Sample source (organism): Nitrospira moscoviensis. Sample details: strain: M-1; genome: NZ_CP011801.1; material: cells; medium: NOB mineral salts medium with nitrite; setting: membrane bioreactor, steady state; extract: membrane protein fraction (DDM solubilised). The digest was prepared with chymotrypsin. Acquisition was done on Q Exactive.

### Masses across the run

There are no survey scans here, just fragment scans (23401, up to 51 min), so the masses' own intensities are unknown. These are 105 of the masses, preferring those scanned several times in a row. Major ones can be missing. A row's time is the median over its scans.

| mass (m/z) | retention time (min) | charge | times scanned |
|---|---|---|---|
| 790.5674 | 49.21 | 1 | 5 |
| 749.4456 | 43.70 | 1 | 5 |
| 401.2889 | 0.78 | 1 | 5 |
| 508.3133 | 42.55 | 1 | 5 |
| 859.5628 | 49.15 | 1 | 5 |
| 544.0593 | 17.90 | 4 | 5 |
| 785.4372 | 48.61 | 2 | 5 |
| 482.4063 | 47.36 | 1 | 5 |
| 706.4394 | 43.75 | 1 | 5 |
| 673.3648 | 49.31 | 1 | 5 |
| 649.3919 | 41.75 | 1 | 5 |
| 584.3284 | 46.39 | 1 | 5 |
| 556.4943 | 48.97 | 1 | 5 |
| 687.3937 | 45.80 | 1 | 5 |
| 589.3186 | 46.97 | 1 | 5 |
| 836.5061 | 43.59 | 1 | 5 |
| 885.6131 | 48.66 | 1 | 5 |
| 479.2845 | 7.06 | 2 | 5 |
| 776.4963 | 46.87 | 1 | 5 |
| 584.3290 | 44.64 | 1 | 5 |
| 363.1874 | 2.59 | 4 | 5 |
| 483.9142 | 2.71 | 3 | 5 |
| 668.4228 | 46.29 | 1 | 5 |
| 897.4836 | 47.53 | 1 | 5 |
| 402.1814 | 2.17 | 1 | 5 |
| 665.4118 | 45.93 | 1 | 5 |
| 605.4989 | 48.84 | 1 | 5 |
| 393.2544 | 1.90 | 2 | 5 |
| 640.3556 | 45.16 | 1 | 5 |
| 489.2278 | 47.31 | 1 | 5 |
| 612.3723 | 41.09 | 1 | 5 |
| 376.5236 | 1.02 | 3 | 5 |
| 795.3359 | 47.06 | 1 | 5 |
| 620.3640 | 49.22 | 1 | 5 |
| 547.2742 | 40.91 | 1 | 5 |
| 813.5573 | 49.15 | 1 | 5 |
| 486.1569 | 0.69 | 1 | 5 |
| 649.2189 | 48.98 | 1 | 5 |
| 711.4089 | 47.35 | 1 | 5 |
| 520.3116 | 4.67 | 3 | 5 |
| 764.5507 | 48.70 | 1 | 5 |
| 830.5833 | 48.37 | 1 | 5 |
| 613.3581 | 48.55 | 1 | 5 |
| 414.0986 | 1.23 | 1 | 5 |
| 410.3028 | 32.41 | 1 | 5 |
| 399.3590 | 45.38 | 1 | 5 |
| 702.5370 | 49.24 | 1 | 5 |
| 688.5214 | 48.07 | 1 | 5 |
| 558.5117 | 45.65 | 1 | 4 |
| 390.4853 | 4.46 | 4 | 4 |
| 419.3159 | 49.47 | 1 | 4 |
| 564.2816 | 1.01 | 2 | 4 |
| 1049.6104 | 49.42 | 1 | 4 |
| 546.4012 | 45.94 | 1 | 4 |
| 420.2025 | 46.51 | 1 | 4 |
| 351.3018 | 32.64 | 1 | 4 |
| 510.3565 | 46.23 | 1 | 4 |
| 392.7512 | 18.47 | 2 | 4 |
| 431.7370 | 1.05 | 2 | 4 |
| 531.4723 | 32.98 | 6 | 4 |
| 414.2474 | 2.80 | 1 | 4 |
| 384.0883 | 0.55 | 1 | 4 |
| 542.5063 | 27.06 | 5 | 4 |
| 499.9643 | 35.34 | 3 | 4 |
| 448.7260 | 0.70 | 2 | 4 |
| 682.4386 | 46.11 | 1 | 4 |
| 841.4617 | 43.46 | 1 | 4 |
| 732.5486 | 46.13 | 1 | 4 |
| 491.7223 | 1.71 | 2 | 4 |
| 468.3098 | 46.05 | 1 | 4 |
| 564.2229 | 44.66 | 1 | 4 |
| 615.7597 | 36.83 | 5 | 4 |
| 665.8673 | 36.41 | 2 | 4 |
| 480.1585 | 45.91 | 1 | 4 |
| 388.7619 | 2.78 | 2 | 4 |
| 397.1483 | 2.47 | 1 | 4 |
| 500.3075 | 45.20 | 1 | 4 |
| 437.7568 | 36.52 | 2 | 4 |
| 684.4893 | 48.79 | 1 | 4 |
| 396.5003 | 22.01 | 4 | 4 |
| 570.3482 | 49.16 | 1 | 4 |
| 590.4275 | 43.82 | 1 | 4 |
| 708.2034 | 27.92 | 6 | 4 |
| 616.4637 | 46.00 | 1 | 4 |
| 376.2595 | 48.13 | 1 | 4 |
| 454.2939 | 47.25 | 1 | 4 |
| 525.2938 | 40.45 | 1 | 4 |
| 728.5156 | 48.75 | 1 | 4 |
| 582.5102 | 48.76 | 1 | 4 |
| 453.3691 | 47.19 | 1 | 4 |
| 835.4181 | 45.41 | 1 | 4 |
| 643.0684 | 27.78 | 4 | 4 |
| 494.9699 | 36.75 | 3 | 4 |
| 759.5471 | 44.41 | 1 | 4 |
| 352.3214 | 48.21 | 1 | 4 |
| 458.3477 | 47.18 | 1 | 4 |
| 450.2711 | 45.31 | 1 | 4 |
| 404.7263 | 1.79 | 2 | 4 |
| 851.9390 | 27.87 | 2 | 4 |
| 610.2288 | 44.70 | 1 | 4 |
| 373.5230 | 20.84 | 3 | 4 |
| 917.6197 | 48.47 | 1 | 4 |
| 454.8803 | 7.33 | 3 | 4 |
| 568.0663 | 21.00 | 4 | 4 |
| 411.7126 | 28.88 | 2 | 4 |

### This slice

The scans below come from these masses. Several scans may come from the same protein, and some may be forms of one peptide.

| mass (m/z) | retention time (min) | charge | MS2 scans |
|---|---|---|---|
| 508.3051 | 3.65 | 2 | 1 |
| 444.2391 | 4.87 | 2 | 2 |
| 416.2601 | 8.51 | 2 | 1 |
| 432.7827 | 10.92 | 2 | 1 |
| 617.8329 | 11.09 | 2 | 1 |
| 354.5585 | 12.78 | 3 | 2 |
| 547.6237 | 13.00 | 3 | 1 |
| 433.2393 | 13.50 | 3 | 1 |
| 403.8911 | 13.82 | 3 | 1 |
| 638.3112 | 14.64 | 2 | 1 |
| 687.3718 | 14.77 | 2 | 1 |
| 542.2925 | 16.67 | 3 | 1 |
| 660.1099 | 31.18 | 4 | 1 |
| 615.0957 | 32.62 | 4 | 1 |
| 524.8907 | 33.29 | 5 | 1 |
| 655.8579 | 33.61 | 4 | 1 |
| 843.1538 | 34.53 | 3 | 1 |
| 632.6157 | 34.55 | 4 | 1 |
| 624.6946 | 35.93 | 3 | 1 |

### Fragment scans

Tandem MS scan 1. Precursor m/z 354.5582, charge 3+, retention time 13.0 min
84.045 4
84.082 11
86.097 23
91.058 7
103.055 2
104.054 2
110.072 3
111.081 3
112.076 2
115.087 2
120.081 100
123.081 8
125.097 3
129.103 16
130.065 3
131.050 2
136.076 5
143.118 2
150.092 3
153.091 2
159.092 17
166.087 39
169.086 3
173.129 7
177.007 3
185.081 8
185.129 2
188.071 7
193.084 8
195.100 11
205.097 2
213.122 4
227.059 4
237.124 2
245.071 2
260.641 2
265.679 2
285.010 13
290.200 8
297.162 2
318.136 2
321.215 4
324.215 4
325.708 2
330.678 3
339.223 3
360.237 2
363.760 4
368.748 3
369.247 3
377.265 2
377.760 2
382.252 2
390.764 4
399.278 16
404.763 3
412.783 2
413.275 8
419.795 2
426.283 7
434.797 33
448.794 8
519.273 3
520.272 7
Best candidate: SLRRKIAAF
Confidence in the match: 0.98
Protein: ATP synthase gamma chain (atpG, A0A0K2G6Y5)
Identified fragments: 166.087 y1 | 237.124 y2 | 321.215 b5^2 | 377.760 b6^2 | 413.275 b7^2 | 448.794 b8^2 | 368.748 b6-H2O^2 | 369.247 b6-NH3^2 | 404.763 b7-NH3^2 | 173.129 a2 | 185.129 IA internal | 84.082 immonium K-NH3 | 86.097 immonium L/I | 120.081 immonium F

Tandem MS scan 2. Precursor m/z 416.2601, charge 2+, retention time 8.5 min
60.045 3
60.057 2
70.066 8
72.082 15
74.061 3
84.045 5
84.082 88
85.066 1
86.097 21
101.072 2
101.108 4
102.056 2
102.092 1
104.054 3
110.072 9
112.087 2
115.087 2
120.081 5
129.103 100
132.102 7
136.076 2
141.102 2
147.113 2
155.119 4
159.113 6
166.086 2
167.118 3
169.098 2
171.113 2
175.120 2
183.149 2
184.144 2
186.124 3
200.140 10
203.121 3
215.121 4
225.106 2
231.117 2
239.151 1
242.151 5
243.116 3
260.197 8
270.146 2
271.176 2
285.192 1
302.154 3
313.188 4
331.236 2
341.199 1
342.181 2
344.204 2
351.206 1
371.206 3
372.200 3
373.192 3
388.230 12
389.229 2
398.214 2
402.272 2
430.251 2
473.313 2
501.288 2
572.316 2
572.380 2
Best candidate: KMVAAAKL
Confidence in the match: 0.98
Protein: ATP synthase gamma chain (atpG, A0A0K2G6Y5)
Identified fragments: 132.102 y1 | 260.197 y2 | 331.236 y3 | 402.272 y4 | 473.313 y5 | 572.380 y6 | 430.251 b4 | 501.288 b5 | 572.316 b6 | 243.116 b2-NH3 | 341.199 b3-H2O | 342.181 b3-NH3 | 101.108 a1 | 72.082 immonium V | 84.082 immonium K-NH3 | 86.097 immonium L/I | 104.054 immonium M

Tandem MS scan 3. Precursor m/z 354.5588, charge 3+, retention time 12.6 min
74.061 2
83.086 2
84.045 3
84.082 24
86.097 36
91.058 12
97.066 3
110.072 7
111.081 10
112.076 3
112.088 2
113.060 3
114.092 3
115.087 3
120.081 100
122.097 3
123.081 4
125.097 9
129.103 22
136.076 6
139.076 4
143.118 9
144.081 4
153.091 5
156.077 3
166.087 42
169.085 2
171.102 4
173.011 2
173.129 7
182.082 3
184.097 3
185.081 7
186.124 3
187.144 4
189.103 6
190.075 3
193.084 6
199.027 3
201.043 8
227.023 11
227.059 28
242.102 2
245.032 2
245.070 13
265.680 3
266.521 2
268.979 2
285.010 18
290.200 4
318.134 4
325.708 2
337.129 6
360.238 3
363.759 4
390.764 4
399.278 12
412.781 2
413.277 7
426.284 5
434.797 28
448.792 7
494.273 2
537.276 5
Best candidate: not identified

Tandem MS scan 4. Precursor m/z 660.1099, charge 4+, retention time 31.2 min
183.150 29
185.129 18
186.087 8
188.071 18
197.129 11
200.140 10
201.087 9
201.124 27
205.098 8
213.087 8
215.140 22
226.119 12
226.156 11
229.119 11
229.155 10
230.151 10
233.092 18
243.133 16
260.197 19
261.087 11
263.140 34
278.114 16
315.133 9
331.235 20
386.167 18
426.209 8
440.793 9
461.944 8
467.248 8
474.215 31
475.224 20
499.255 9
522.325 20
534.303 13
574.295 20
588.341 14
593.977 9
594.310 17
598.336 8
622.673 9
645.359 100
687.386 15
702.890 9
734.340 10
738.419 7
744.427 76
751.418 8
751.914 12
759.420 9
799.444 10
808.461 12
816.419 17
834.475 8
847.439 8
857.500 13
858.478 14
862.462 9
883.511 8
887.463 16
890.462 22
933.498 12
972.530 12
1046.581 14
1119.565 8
Best candidate: YNKTRQAAITKELM(ox)DIVGGAEALK as its M+1 isotope
Confidence in the match: 0.99
Protein: ATP synthase gamma chain (atpG, A0A0K2G6Y5)
Identified fragments: 260.197 y2 | 331.235 y3 | 588.341 y6 | 645.359 y7 | 744.427 y8 | 857.500 y9 | 972.530 y10 | 1119.565 y11 | 278.114 b2 | 862.462 b7 | 933.498 b8 | 467.248 b8^2 | 1046.581 b9 | 702.890 b12^2 | 759.420 b13^2 | 890.462 b15^2 | 593.977 b15^3 | 261.087 b2-NH3 | 186.087 GGA internal | 315.133 GGAE internal | 475.224 M(ox)DIV internal | 594.310 b15^3+i

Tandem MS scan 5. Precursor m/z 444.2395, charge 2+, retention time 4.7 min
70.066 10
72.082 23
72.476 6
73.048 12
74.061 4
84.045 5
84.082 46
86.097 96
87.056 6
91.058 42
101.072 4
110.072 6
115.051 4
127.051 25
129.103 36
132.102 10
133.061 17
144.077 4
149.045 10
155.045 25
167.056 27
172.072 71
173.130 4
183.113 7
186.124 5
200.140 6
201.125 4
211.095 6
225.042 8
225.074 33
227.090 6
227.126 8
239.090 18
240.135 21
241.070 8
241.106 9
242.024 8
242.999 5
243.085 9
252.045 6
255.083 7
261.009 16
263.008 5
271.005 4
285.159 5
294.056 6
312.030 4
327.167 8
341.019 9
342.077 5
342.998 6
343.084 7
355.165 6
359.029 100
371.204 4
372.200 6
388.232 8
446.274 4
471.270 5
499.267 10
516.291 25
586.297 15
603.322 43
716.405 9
Best candidate: GNLSQRVN
Confidence in the match: 0.99
Protein: ATP synthase gamma chain (atpG, A0A0K2G6Y5)
Identified fragments: 133.061 y1 | 388.232 y3 | 516.291 y4 | 603.322 y5 | 716.405 y6 | 172.072 b2 | 285.159 b3 | 115.051 y1-H2O | 371.204 y3-NH3 | 499.267 y4-NH3 | 586.297 y5-NH3 | 155.045 b2-NH3 | 355.165 b4-NH3 | 144.077 a2 | 372.200 SQR internal | 471.270 SQRV internal | 72.082 immonium V | 84.045 immonium Q-NH3 | 86.097 immonium L/I | 87.056 immonium N | 101.072 immonium Q

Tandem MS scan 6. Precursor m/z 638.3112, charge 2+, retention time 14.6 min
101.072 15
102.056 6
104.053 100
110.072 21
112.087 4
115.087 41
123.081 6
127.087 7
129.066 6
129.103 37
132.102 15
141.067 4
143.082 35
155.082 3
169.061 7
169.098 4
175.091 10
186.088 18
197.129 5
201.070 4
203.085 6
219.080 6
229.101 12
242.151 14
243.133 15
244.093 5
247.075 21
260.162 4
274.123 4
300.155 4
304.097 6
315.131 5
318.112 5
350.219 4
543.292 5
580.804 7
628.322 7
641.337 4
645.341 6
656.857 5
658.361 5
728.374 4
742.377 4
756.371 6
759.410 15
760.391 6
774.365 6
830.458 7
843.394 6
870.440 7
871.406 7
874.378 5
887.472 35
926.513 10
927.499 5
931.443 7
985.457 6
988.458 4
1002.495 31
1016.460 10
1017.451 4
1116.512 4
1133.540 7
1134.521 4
Best candidate: AAMDGATRNAGQL
Confidence in the match: 0.99
Protein: ATP synthase gamma chain (atpG, A0A0K2G6Y5)
Identified fragments: 132.102 y1 | 260.162 y2 | 658.361 y6 | 759.410 y7 | 830.458 y8 | 887.472 y9 | 1002.495 y10 | 1133.540 y11 | 143.082 b2 | 274.123 b3 | 774.365 b8 | 1016.460 b11 | 242.151 y2-H2O | 243.133 y2-NH3 | 300.155 y3-NH3 | 641.337 y6-NH3 | 742.377 y7-NH3 | 870.440 y9-NH3 | 1116.512 y11-NH3 | 115.087 a2 | 988.458 a11 | 129.066 GA internal | 175.091 AM-CO internal | 186.088 NA internal | 203.085 AM internal | 219.080 MD-CO internal | 244.093 DGA internal | 247.075 MD internal | 304.097 MDG internal | 318.112 AMD internal | 101.072 immonium Q | 104.053 immonium M | 112.087 immonium R-NH3

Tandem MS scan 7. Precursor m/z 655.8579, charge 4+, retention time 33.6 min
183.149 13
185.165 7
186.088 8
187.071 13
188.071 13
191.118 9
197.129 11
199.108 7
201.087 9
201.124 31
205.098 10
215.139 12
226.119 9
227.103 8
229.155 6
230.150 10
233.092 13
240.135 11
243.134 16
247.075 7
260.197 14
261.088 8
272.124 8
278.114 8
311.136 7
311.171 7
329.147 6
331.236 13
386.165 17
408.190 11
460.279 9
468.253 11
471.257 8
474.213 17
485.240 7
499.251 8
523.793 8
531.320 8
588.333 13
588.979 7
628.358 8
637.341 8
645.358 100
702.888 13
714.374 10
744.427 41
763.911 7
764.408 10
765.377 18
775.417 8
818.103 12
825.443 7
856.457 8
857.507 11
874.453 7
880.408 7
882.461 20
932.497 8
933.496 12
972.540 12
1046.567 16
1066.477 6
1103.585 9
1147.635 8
Best candidate: YNKTRQAAITKELMDIVGGAEALK
Confidence in the match: 0.99
Protein: ATP synthase gamma chain (atpG, A0A0K2G6Y5)
Identified fragments: 260.197 y2 | 331.236 y3 | 460.279 y4 | 531.320 y5 | 588.333 y6 | 645.358 y7 | 744.427 y8 | 857.507 y9 | 972.540 y10 | 1103.585 y11 | 278.114 b2 | 933.496 b8 | 1046.567 b9 | 523.793 b9^2 | 1147.635 b10 | 702.888 b12^2 | 882.461 b15^2 | 825.443 b23^3 | 261.088 b2-NH3 | 186.088 GGA internal | 197.129 IT-H2O internal | 201.087 AE internal | 215.139 IT internal | 230.150 KT internal | 243.134 EL internal | 247.075 MD internal | 272.124 AEA internal | 329.147 GAEA internal

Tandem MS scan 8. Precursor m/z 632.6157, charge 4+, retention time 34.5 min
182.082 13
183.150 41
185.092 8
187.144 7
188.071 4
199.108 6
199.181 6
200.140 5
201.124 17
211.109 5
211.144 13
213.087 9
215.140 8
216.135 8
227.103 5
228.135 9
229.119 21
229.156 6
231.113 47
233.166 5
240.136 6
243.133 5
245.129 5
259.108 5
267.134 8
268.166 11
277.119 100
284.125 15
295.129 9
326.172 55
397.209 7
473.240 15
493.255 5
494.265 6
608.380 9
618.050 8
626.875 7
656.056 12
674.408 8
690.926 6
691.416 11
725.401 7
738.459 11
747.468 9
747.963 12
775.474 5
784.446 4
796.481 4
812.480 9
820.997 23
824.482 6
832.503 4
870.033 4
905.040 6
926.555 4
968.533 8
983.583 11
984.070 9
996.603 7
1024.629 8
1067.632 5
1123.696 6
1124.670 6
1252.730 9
Best candidate: KSAIQQRVIVEKLFPIDPAVEF
Confidence in the match: 0.99
Protein: ATP synthase gamma chain (atpG, A0A0K2G6Y5)
Identified fragments: 295.129 y2 | 216.135 b2 | 812.480 b7 | 1024.629 b9 | 1123.696 b10 | 1252.730 b11 | 626.875 b11^2 | 690.926 b12^2 | 747.468 b13^2 | 820.997 b14^2 | 983.583 b17^2 | 656.056 b17^3 | 1067.632 b19^2 | 277.119 y2-H2O | 199.108 b2-NH3 | 738.459 b13-H2O^2 | 268.166 PAV internal | 284.125 DPA internal | 326.172 PID internal | 397.209 IDPA internal | 473.240 FPID internal | 494.265 PIDPA internal | 747.963 b13^2+i

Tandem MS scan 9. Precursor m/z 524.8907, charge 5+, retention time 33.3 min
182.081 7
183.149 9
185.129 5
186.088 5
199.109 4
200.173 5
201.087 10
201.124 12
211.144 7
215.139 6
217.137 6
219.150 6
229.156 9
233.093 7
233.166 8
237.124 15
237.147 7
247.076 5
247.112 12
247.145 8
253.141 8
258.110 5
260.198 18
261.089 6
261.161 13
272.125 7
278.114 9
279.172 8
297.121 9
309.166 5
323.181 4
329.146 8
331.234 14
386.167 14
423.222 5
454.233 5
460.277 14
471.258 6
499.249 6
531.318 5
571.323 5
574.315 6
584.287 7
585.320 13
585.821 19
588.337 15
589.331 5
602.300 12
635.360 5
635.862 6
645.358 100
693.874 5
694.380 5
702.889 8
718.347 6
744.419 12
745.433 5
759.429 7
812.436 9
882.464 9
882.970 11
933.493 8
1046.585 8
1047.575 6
The same neutral mass as scan 7, at another charge and at about the same time. The peaks in common include that scan's b15^2, y2, y3, y4, y5, y6, y7 and y8.
Best candidate: YNKTRQAAITKELMDIVGGAEALK
Confidence in the match: 0.99
Protein: ATP synthase gamma chain (atpG, A0A0K2G6Y5)
Identified fragments: 260.198 y2 | 331.234 y3 | 460.277 y4 | 531.318 y5 | 588.337 y6 | 645.358 y7 | 323.181 y7^2 | 744.419 y8 | 278.114 b2 | 933.493 b8 | 1046.585 b9 | 574.315 b10^2 | 702.889 b12^2 | 759.429 b13^2 | 882.464 b15^2 | 261.089 b2-NH3 | 423.222 b7-NH3^2 | 693.874 b12-H2O^2 | 694.380 b12-NH3^2 | 185.129 AI internal | 186.088 GGA internal | 201.087 AE internal | 215.139 IT internal | 247.076 MD internal | 258.110 GAE internal | 272.125 AEA internal | 329.146 GAEA internal | 882.970 b15^2+i

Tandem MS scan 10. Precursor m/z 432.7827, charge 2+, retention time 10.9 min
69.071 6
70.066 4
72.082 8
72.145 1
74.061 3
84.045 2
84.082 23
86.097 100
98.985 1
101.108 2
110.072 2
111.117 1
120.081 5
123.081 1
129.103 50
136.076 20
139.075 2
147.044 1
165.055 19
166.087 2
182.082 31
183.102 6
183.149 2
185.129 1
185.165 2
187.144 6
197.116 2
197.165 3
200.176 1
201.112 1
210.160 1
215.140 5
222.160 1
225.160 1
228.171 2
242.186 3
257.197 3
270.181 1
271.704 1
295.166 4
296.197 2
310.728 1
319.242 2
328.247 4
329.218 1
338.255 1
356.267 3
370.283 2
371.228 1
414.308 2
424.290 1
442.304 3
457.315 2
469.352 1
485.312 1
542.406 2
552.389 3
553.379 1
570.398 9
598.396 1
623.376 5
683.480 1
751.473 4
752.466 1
Best candidate: IKKVTLY
Confidence in the match: 0.95
Protein: ATP synthase gamma chain (atpG, A0A0K2G6Y5)
Identified fragments: 182.082 y1 | 295.166 y2 | 623.376 y5 | 751.473 y6 | 242.186 b2 | 370.283 b3 | 469.352 b4 | 570.398 b5 | 683.480 b6 | 225.160 b2-NH3 | 552.389 b5-H2O | 542.406 a5 | 187.144 TL-CO internal | 200.176 KV-CO internal | 215.140 TL internal | 228.171 KV internal | 257.197 KK internal | 329.218 KVT internal | 356.267 KKV internal | 442.304 KVTL internal | 457.315 KKVT internal | 72.082 immonium V | 74.061 immonium T | 84.082 immonium K-NH3 | 86.097 immonium L/I | 101.108 immonium K | 136.076 immonium Y

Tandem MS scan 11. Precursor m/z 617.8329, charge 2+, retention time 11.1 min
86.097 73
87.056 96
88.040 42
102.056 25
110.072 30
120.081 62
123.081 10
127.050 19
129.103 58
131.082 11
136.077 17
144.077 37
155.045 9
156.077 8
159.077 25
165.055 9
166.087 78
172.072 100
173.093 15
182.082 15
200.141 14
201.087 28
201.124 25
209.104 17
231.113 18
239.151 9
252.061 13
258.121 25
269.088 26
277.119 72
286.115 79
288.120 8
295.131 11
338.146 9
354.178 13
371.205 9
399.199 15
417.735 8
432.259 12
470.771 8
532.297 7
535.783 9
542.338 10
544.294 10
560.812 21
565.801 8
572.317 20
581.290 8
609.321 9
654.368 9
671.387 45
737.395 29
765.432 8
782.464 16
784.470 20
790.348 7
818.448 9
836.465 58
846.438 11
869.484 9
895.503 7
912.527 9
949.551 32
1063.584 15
Best candidate: NGNIVRKSAEF
Confidence in the match: 0.99
Protein: ATP synthase gamma chain (atpG, A0A0K2G6Y5)
Identified fragments: 166.087 y1 | 295.131 y2 | 581.290 y5 | 737.395 y6 | 836.465 y7 | 949.551 y8 | 1063.584 y9 | 532.297 y9^2 | 560.812 y10^2 | 172.072 b2 | 286.115 b3 | 399.199 b4 | 654.368 b6 | 782.464 b7 | 470.771 b9^2 | 277.119 y2-H2O | 818.448 y7-H2O | 155.045 b2-NH3 | 269.088 b3-NH3 | 765.432 b7-NH3 | 87.056 a1 | 144.077 a2 | 258.121 a3 | 371.205 a4 | 609.321 parent-NH3^2 | 131.082 SA-CO internal | 159.077 SA internal | 173.093 AE-CO internal | 201.087 AE internal | 288.120 SAE internal | 86.097 immonium L/I | 102.056 immonium E | 120.081 immonium F

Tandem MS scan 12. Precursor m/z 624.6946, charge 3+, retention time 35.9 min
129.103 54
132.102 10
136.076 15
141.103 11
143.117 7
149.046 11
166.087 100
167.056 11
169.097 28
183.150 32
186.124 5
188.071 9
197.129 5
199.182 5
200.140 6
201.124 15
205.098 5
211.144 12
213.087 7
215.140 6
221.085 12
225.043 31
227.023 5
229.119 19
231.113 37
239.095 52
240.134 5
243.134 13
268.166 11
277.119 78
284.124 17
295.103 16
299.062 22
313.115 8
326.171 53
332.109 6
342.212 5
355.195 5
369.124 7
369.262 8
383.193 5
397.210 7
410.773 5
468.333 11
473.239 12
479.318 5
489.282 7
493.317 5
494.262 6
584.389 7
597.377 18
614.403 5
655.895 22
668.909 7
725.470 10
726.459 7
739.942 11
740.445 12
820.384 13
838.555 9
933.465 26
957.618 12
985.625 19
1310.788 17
Relative to scan 8, this peptide measures about 655.37 Da lighter. Shifted by that mass, divided by the ion's charge: that scan's b9 to 369.262 (b3 here), b10 to 468.333 (b4 here), b14^2 to 493.317 (b8^2 here), b17^2 to 655.895 (b11^2 here), b19^2 to 739.942 (b13^2 here).
Best candidate: RVIVEKLFPIDPAVEF
Confidence in the match: 0.99
Protein: ATP synthase gamma chain (atpG, A0A0K2G6Y5)
Identified fragments: 166.087 y1 | 369.262 b3 | 468.333 b4 | 597.377 b5 | 725.470 b6 | 838.555 b7 | 985.625 b8 | 493.317 b8^2 | 1310.788 b11 | 655.895 b11^2 | 739.942 b13^2 | 277.119 y2-H2O | 410.773 b7-H2O^2 | 268.166 PAV internal | 284.124 DPA internal | 326.171 PID internal | 383.193 DPAV internal | 397.210 IDPA internal | 473.239 FPID internal | 494.262 PIDPA internal | 740.445 b13^2+i

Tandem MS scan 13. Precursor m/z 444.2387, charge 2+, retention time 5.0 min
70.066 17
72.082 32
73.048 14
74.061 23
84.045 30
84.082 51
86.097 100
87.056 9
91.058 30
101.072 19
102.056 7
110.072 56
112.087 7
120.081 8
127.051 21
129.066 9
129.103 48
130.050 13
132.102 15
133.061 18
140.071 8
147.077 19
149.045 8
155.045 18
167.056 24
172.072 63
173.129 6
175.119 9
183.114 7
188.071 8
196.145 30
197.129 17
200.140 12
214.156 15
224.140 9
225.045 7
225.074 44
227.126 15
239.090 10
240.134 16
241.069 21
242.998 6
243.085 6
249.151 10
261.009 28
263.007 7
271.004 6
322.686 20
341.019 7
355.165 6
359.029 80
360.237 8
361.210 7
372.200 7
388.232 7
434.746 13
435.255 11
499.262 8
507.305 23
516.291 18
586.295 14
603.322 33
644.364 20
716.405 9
Same precursor as scan 5 and at about the same time. The peaks in common include that scan's b2, y1, y3, y4, y5 and y6.
Best candidate: GNLSQRVN
Confidence in the match: 0.99
Protein: ATP synthase gamma chain (atpG, A0A0K2G6Y5)
Identified fragments: 133.061 y1 | 388.232 y3 | 516.291 y4 | 603.322 y5 | 716.405 y6 | 172.072 b2 | 499.262 y4-NH3 | 586.295 y5-NH3 | 155.045 b2-NH3 | 355.165 b4-NH3 | 372.200 SQR internal | 72.082 immonium V | 84.045 immonium Q-NH3 | 86.097 immonium L/I | 87.056 immonium N | 101.072 immonium Q | 112.087 immonium R-NH3

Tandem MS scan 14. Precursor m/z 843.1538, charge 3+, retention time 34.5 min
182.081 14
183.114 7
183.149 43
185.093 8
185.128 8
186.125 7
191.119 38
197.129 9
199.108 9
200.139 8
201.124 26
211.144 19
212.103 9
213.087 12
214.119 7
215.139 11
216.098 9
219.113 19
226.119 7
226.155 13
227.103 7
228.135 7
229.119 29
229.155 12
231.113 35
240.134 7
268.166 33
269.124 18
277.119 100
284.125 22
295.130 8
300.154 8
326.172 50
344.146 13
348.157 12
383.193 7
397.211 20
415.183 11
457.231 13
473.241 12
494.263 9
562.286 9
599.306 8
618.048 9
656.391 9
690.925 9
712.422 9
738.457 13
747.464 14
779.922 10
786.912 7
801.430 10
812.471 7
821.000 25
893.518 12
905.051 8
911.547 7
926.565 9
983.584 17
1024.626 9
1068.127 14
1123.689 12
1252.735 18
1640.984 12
Same neutral mass as scan 8, at another charge and at about the same time. Recurring here: that scan's b9, b10, b11, b12^2, b13^2, b14^2, b17^2 and y2.
Best candidate: KSAIQQRVIVEKLFPIDPAVEF
Confidence in the match: 0.90
Protein: ATP synthase gamma chain (atpG, A0A0K2G6Y5)
Identified fragments: 295.130 y2 | 562.286 y5 | 812.471 b7 | 911.547 b8 | 1024.626 b9 | 1123.689 b10 | 1252.735 b11 | 690.925 b12^2 | 747.464 b13^2 | 1640.984 b14 | 821.000 b14^2 | 983.584 b17^2 | 277.119 y2-H2O | 199.108 b2-NH3 | 893.518 b8-H2O | 738.457 b13-H2O^2 | 268.166 PAV internal | 284.125 DPA internal | 300.154 AVE internal | 326.172 PID internal | 383.193 DPAV internal | 397.211 IDPA internal | 473.241 FPID internal | 494.263 PIDPA internal

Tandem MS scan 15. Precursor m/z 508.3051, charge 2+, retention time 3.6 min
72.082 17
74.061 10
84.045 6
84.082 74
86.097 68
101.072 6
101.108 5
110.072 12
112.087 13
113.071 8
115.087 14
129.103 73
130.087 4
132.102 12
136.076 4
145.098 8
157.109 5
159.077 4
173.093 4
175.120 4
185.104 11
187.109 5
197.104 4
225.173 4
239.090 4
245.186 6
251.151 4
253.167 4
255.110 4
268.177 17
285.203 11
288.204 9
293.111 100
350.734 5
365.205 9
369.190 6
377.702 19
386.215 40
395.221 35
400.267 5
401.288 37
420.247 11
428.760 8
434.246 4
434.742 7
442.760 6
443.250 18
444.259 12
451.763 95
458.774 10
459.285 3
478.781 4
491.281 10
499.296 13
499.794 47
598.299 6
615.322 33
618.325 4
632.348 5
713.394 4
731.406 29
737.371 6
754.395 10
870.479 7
Best candidate: KRSQDRIL
Confidence in the match: 0.99
Protein: ATP synthase gamma chain (atpG, A0A0K2G6Y5)
Identified fragments: 132.102 y1 | 245.186 y2 | 401.288 y3 | 731.406 y6 | 444.259 y7^2 | 285.203 b2 | 615.322 b5 | 386.215 b6^2 | 442.760 b7^2 | 713.394 y6-H2O | 870.479 y7-NH3 | 268.177 b2-NH3 | 598.299 b5-NH3 | 754.395 b6-NH3 | 377.702 b6-NH3^2 | 434.246 b7-NH3^2 | 101.108 a1 | 499.296 parent-H2O^2 | 499.794 parent-NH3^2 | 84.045 immonium Q-NH3 | 84.082 immonium K-NH3 | 86.097 immonium L/I | 101.072 immonium Q | 112.087 immonium R-NH3

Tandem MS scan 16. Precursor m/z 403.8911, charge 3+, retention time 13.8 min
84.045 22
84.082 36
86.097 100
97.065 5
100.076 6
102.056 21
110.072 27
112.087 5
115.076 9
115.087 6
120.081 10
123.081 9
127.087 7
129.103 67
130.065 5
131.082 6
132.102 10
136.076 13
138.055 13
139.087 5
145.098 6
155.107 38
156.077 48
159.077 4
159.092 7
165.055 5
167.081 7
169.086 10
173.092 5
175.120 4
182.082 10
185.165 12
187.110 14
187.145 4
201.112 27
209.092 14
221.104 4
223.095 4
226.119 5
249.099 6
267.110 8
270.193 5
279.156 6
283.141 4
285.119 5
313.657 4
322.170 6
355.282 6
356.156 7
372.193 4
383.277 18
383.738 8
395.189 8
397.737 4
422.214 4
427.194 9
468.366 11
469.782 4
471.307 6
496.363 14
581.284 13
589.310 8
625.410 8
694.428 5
Best candidate: RILLESAAAEH
Confidence in the match: 0.99
Protein: ATP synthase gamma chain (atpG, A0A0K2G6Y5)
Identified fragments: 156.077 y1 | 285.119 y2 | 356.156 y3 | 427.194 y4 | 270.193 b2 | 383.277 b3 | 496.363 b4 | 625.410 b5 | 267.110 y2-H2O | 127.087 b2-NH3^2 | 694.428 b6-H2O | 355.282 a3 | 468.366 a4 | 84.045 immonium E-H2O | 86.097 immonium L/I | 102.056 immonium E | 110.072 immonium H | 112.087 immonium R-NH3

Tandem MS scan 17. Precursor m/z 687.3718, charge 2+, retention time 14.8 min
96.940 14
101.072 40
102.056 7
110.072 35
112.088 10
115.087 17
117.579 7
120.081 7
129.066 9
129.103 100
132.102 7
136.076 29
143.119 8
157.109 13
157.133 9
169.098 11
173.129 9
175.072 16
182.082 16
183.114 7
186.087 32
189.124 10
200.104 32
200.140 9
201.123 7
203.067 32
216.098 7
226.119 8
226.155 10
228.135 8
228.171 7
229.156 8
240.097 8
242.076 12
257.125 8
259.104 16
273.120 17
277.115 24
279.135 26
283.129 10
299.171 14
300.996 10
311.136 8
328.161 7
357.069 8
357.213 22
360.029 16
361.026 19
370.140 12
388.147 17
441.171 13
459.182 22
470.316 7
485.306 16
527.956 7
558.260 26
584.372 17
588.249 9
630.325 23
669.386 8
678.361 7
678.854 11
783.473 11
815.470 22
Best candidate: no reliable match

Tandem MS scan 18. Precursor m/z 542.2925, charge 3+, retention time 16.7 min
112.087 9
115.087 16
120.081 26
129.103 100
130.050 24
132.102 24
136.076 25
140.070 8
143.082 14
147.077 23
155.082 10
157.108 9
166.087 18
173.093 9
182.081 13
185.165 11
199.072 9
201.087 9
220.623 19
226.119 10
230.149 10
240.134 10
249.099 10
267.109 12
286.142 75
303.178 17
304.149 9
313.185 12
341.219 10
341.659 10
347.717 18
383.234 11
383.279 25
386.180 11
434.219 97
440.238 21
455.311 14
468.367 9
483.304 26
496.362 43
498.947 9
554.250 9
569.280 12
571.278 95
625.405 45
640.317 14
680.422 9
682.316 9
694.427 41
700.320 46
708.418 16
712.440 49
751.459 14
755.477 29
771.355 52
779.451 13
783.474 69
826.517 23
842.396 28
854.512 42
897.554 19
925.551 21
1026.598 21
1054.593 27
Compared with scan 16, the neutral mass is about 415.20 Da heavier. The peaks in common include that scan's b3, b4 and b5. Moved by the same mass: that scan's y1 to 571.278 (y5 here), y2 to 700.320 (y6 here), y3 to 771.355 (y7 here), y4 to 842.396 (y8 here).
Best candidate: RILLESAAAEHGARM
Confidence in the match: 0.99
Protein: ATP synthase gamma chain (atpG, A0A0K2G6Y5)
Identified fragments: 434.219 y4 | 571.278 y5 | 286.142 y5^2 | 700.320 y6 | 771.355 y7 | 386.180 y7^2 | 842.396 y8 | 383.279 b3 | 496.362 b4 | 625.405 b5 | 712.440 b6 | 783.474 b7 | 854.512 b8 | 925.551 b9 | 1054.593 b10 | 554.250 y5-NH3 | 682.316 y6-H2O | 341.659 y6-H2O^2 | 694.427 b6-H2O | 347.717 b6-H2O^2 | 383.234 b7-H2O^2 | 468.367 a4 | 755.477 a7 | 826.517 a8 | 897.554 a9 | 1026.598 a10 | 115.087 AA-CO internal | 143.082 AA internal | 173.093 AE-CO internal | 201.087 AE internal | 249.099 EH-H2O internal | 267.109 EH internal | 112.087 immonium R-NH3

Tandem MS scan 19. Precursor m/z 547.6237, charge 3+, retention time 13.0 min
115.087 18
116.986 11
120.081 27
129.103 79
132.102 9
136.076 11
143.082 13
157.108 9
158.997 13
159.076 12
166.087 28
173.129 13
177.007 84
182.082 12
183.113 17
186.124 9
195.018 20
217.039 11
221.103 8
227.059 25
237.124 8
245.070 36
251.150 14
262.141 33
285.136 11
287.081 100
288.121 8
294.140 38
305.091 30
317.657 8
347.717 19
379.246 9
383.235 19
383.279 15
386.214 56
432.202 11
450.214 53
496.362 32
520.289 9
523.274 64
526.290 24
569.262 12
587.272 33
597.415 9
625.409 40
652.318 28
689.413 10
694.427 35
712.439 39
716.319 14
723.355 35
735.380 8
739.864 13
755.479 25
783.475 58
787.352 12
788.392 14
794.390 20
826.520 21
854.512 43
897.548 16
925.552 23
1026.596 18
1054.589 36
Relative to scan 18, this peptide measures about 15.99 Da heavier. The peaks in common include scan 18's b3, b4, b5, b6, b7, b8, b9 and b10. Shifted by that mass, divided by the ion's charge: that scan's y4 to 450.214, y5 to 587.272, y5^2 to 294.140, y6 to 716.319, y7 to 787.352.
Best candidate: RILLESAAAEHGARM(ox)
Confidence in the match: 0.99
Protein: ATP synthase gamma chain (atpG, A0A0K2G6Y5)
Identified fragments: 450.214 y4 | 587.272 y5 | 294.140 y5^2 | 716.319 y6 | 787.352 y7 | 383.279 b3 | 496.362 b4 | 625.409 b5 | 712.439 b6 | 783.475 b7 | 854.512 b8 | 925.552 b9 | 1054.589 b10 | 386.214 y4-CH4SO | 432.202 y4-H2O | 523.274 y5-CH4SO | 262.141 y5-CH4SO^2 | 652.318 y6-CH4SO | 723.355 y7-CH4SO | 794.390 y8-CH4SO | 694.427 b6-H2O | 347.717 b6-H2O^2 | 383.235 b7-H2O^2 | 755.479 a7 | 826.520 a8 | 1026.596 a10 | 526.290 parent-CH4SO^3 | 288.121 ESA internal

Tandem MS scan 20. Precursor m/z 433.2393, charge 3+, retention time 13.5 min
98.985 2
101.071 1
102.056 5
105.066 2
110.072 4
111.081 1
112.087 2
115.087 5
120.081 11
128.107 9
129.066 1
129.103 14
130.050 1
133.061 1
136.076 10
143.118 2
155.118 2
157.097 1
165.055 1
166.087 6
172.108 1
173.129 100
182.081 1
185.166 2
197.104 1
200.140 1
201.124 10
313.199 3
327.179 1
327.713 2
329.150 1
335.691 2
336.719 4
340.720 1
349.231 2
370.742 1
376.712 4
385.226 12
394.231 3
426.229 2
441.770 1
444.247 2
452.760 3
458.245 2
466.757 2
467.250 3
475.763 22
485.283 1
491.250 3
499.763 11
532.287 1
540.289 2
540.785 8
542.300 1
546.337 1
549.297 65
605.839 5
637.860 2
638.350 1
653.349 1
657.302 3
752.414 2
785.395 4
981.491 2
Best candidate: SIVGRKGRDYF
Confidence in the match: 0.98
Protein: ATP synthase gamma chain (atpG, A0A0K2G6Y5)
Identified fragments: 166.087 y1 | 329.150 y2 | 657.302 y5 | 785.395 y6 | 499.763 y8^2 | 549.297 y9^2 | 605.839 y10^2 | 201.124 b2 | 485.283 b9^2 | 981.491 y8-NH3 | 491.250 y8-NH3^2 | 540.289 y9-H2O^2 | 540.785 y9-NH3^2 | 173.129 a2 | 129.103 VG-CO internal | 157.097 VG internal | 313.199 VGR internal | 112.087 immonium R-NH3 | 120.081 immonium F | 136.076 immonium Y

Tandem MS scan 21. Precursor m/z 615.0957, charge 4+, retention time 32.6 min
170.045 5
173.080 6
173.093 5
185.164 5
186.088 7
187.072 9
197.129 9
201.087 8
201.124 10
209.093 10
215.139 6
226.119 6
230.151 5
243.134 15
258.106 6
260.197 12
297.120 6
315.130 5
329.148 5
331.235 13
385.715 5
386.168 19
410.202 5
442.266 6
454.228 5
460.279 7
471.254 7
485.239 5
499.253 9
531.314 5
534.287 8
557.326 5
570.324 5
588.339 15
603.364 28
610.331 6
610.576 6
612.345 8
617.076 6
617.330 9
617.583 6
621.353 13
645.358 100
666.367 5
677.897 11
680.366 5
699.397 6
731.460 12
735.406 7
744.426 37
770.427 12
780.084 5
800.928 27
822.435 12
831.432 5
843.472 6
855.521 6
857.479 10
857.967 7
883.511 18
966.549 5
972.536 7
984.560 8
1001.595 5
Relative to scan 7, this peptide measures about 163.05 Da lighter. Recurring here: scan 7's y2, y3, y4, y5, y6, y7, y8 and y10. Moved by the same mass, divided by the ion's charge: that scan's b9 to 883.511 (b8 here), b12^2 to 621.353 (b11^2 here), b15^2 to 800.928 (b14^2 here).
Best candidate: NKTRQAAITKELMDIVGGAEALK
Confidence in the match: 0.99
Protein: ATP synthase gamma chain (atpG, A0A0K2G6Y5)
Identified fragments: 260.197 y2 | 331.235 y3 | 460.279 y4 | 531.314 y5 | 588.339 y6 | 645.358 y7 | 744.426 y8 | 972.536 y10 | 699.397 b6 | 770.427 b7 | 385.715 b7^2 | 883.511 b8 | 984.560 b9 | 621.353 b11^2 | 677.897 b12^2 | 800.928 b14^2 | 534.287 b14^3 | 857.479 b15^2 | 442.266 y4-H2O | 570.324 y6-H2O | 226.119 b2-NH3 | 966.549 b9-H2O | 612.345 b11-H2O^2 | 855.521 a8 | 173.093 AE-CO internal | 186.088 GGA internal | 197.129 IT-H2O internal | 201.087 AE internal | 215.139 IT internal | 230.151 KT internal | 243.134 EL internal | 258.106 GAE internal | 315.130 GGAE internal | 329.148 GAEA internal

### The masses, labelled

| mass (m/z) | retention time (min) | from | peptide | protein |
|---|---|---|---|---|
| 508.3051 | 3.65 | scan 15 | KRSQDRIL | atpG |
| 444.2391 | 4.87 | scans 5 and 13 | GNLSQRVN | atpG |
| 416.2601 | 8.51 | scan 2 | KMVAAAKL | atpG |
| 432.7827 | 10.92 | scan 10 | IKKVTLY | atpG |
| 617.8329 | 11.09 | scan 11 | NGNIVRKSAEF | atpG |
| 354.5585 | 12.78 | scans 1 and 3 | SLRRKIAAF | atpG |
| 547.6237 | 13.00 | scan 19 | RILLESAAAEHGARM(ox) | atpG |
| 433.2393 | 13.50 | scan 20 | SIVGRKGRDYF | atpG |
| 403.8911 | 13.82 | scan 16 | RILLESAAAEH | atpG |
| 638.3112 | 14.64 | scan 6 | AAMDGATRNAGQL | atpG |
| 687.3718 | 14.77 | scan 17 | not assigned | - |
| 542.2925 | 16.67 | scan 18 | RILLESAAAEHGARM | atpG |
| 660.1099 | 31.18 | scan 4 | YNKTRQAAITKELM(ox)DIVGGAEALK as its M+1 isotope | atpG |
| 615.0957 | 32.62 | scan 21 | NKTRQAAITKELMDIVGGAEALK | atpG |
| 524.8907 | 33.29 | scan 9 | YNKTRQAAITKELMDIVGGAEALK | atpG |
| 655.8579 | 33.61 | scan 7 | YNKTRQAAITKELMDIVGGAEALK | atpG |
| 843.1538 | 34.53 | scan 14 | KSAIQQRVIVEKLFPIDPAVEF | atpG |
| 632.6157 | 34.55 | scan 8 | KSAIQQRVIVEKLFPIDPAVEF | atpG |
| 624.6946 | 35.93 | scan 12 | RVIVEKLFPIDPAVEF | atpG |

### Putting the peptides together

- Scans 1, 2, 4, 5, 6, 7, 8, 9, 10, 11, 12, 13, 14, 15, 16, 18, 19, 20 and 21: 14 peptides of ATP synthase gamma chain (atpG, A0A0K2G6Y5). These scans cover residues 6-14, 25-40, 54-61, 92-102, 116-126, 176-197 and 234-292 of its 292 residues.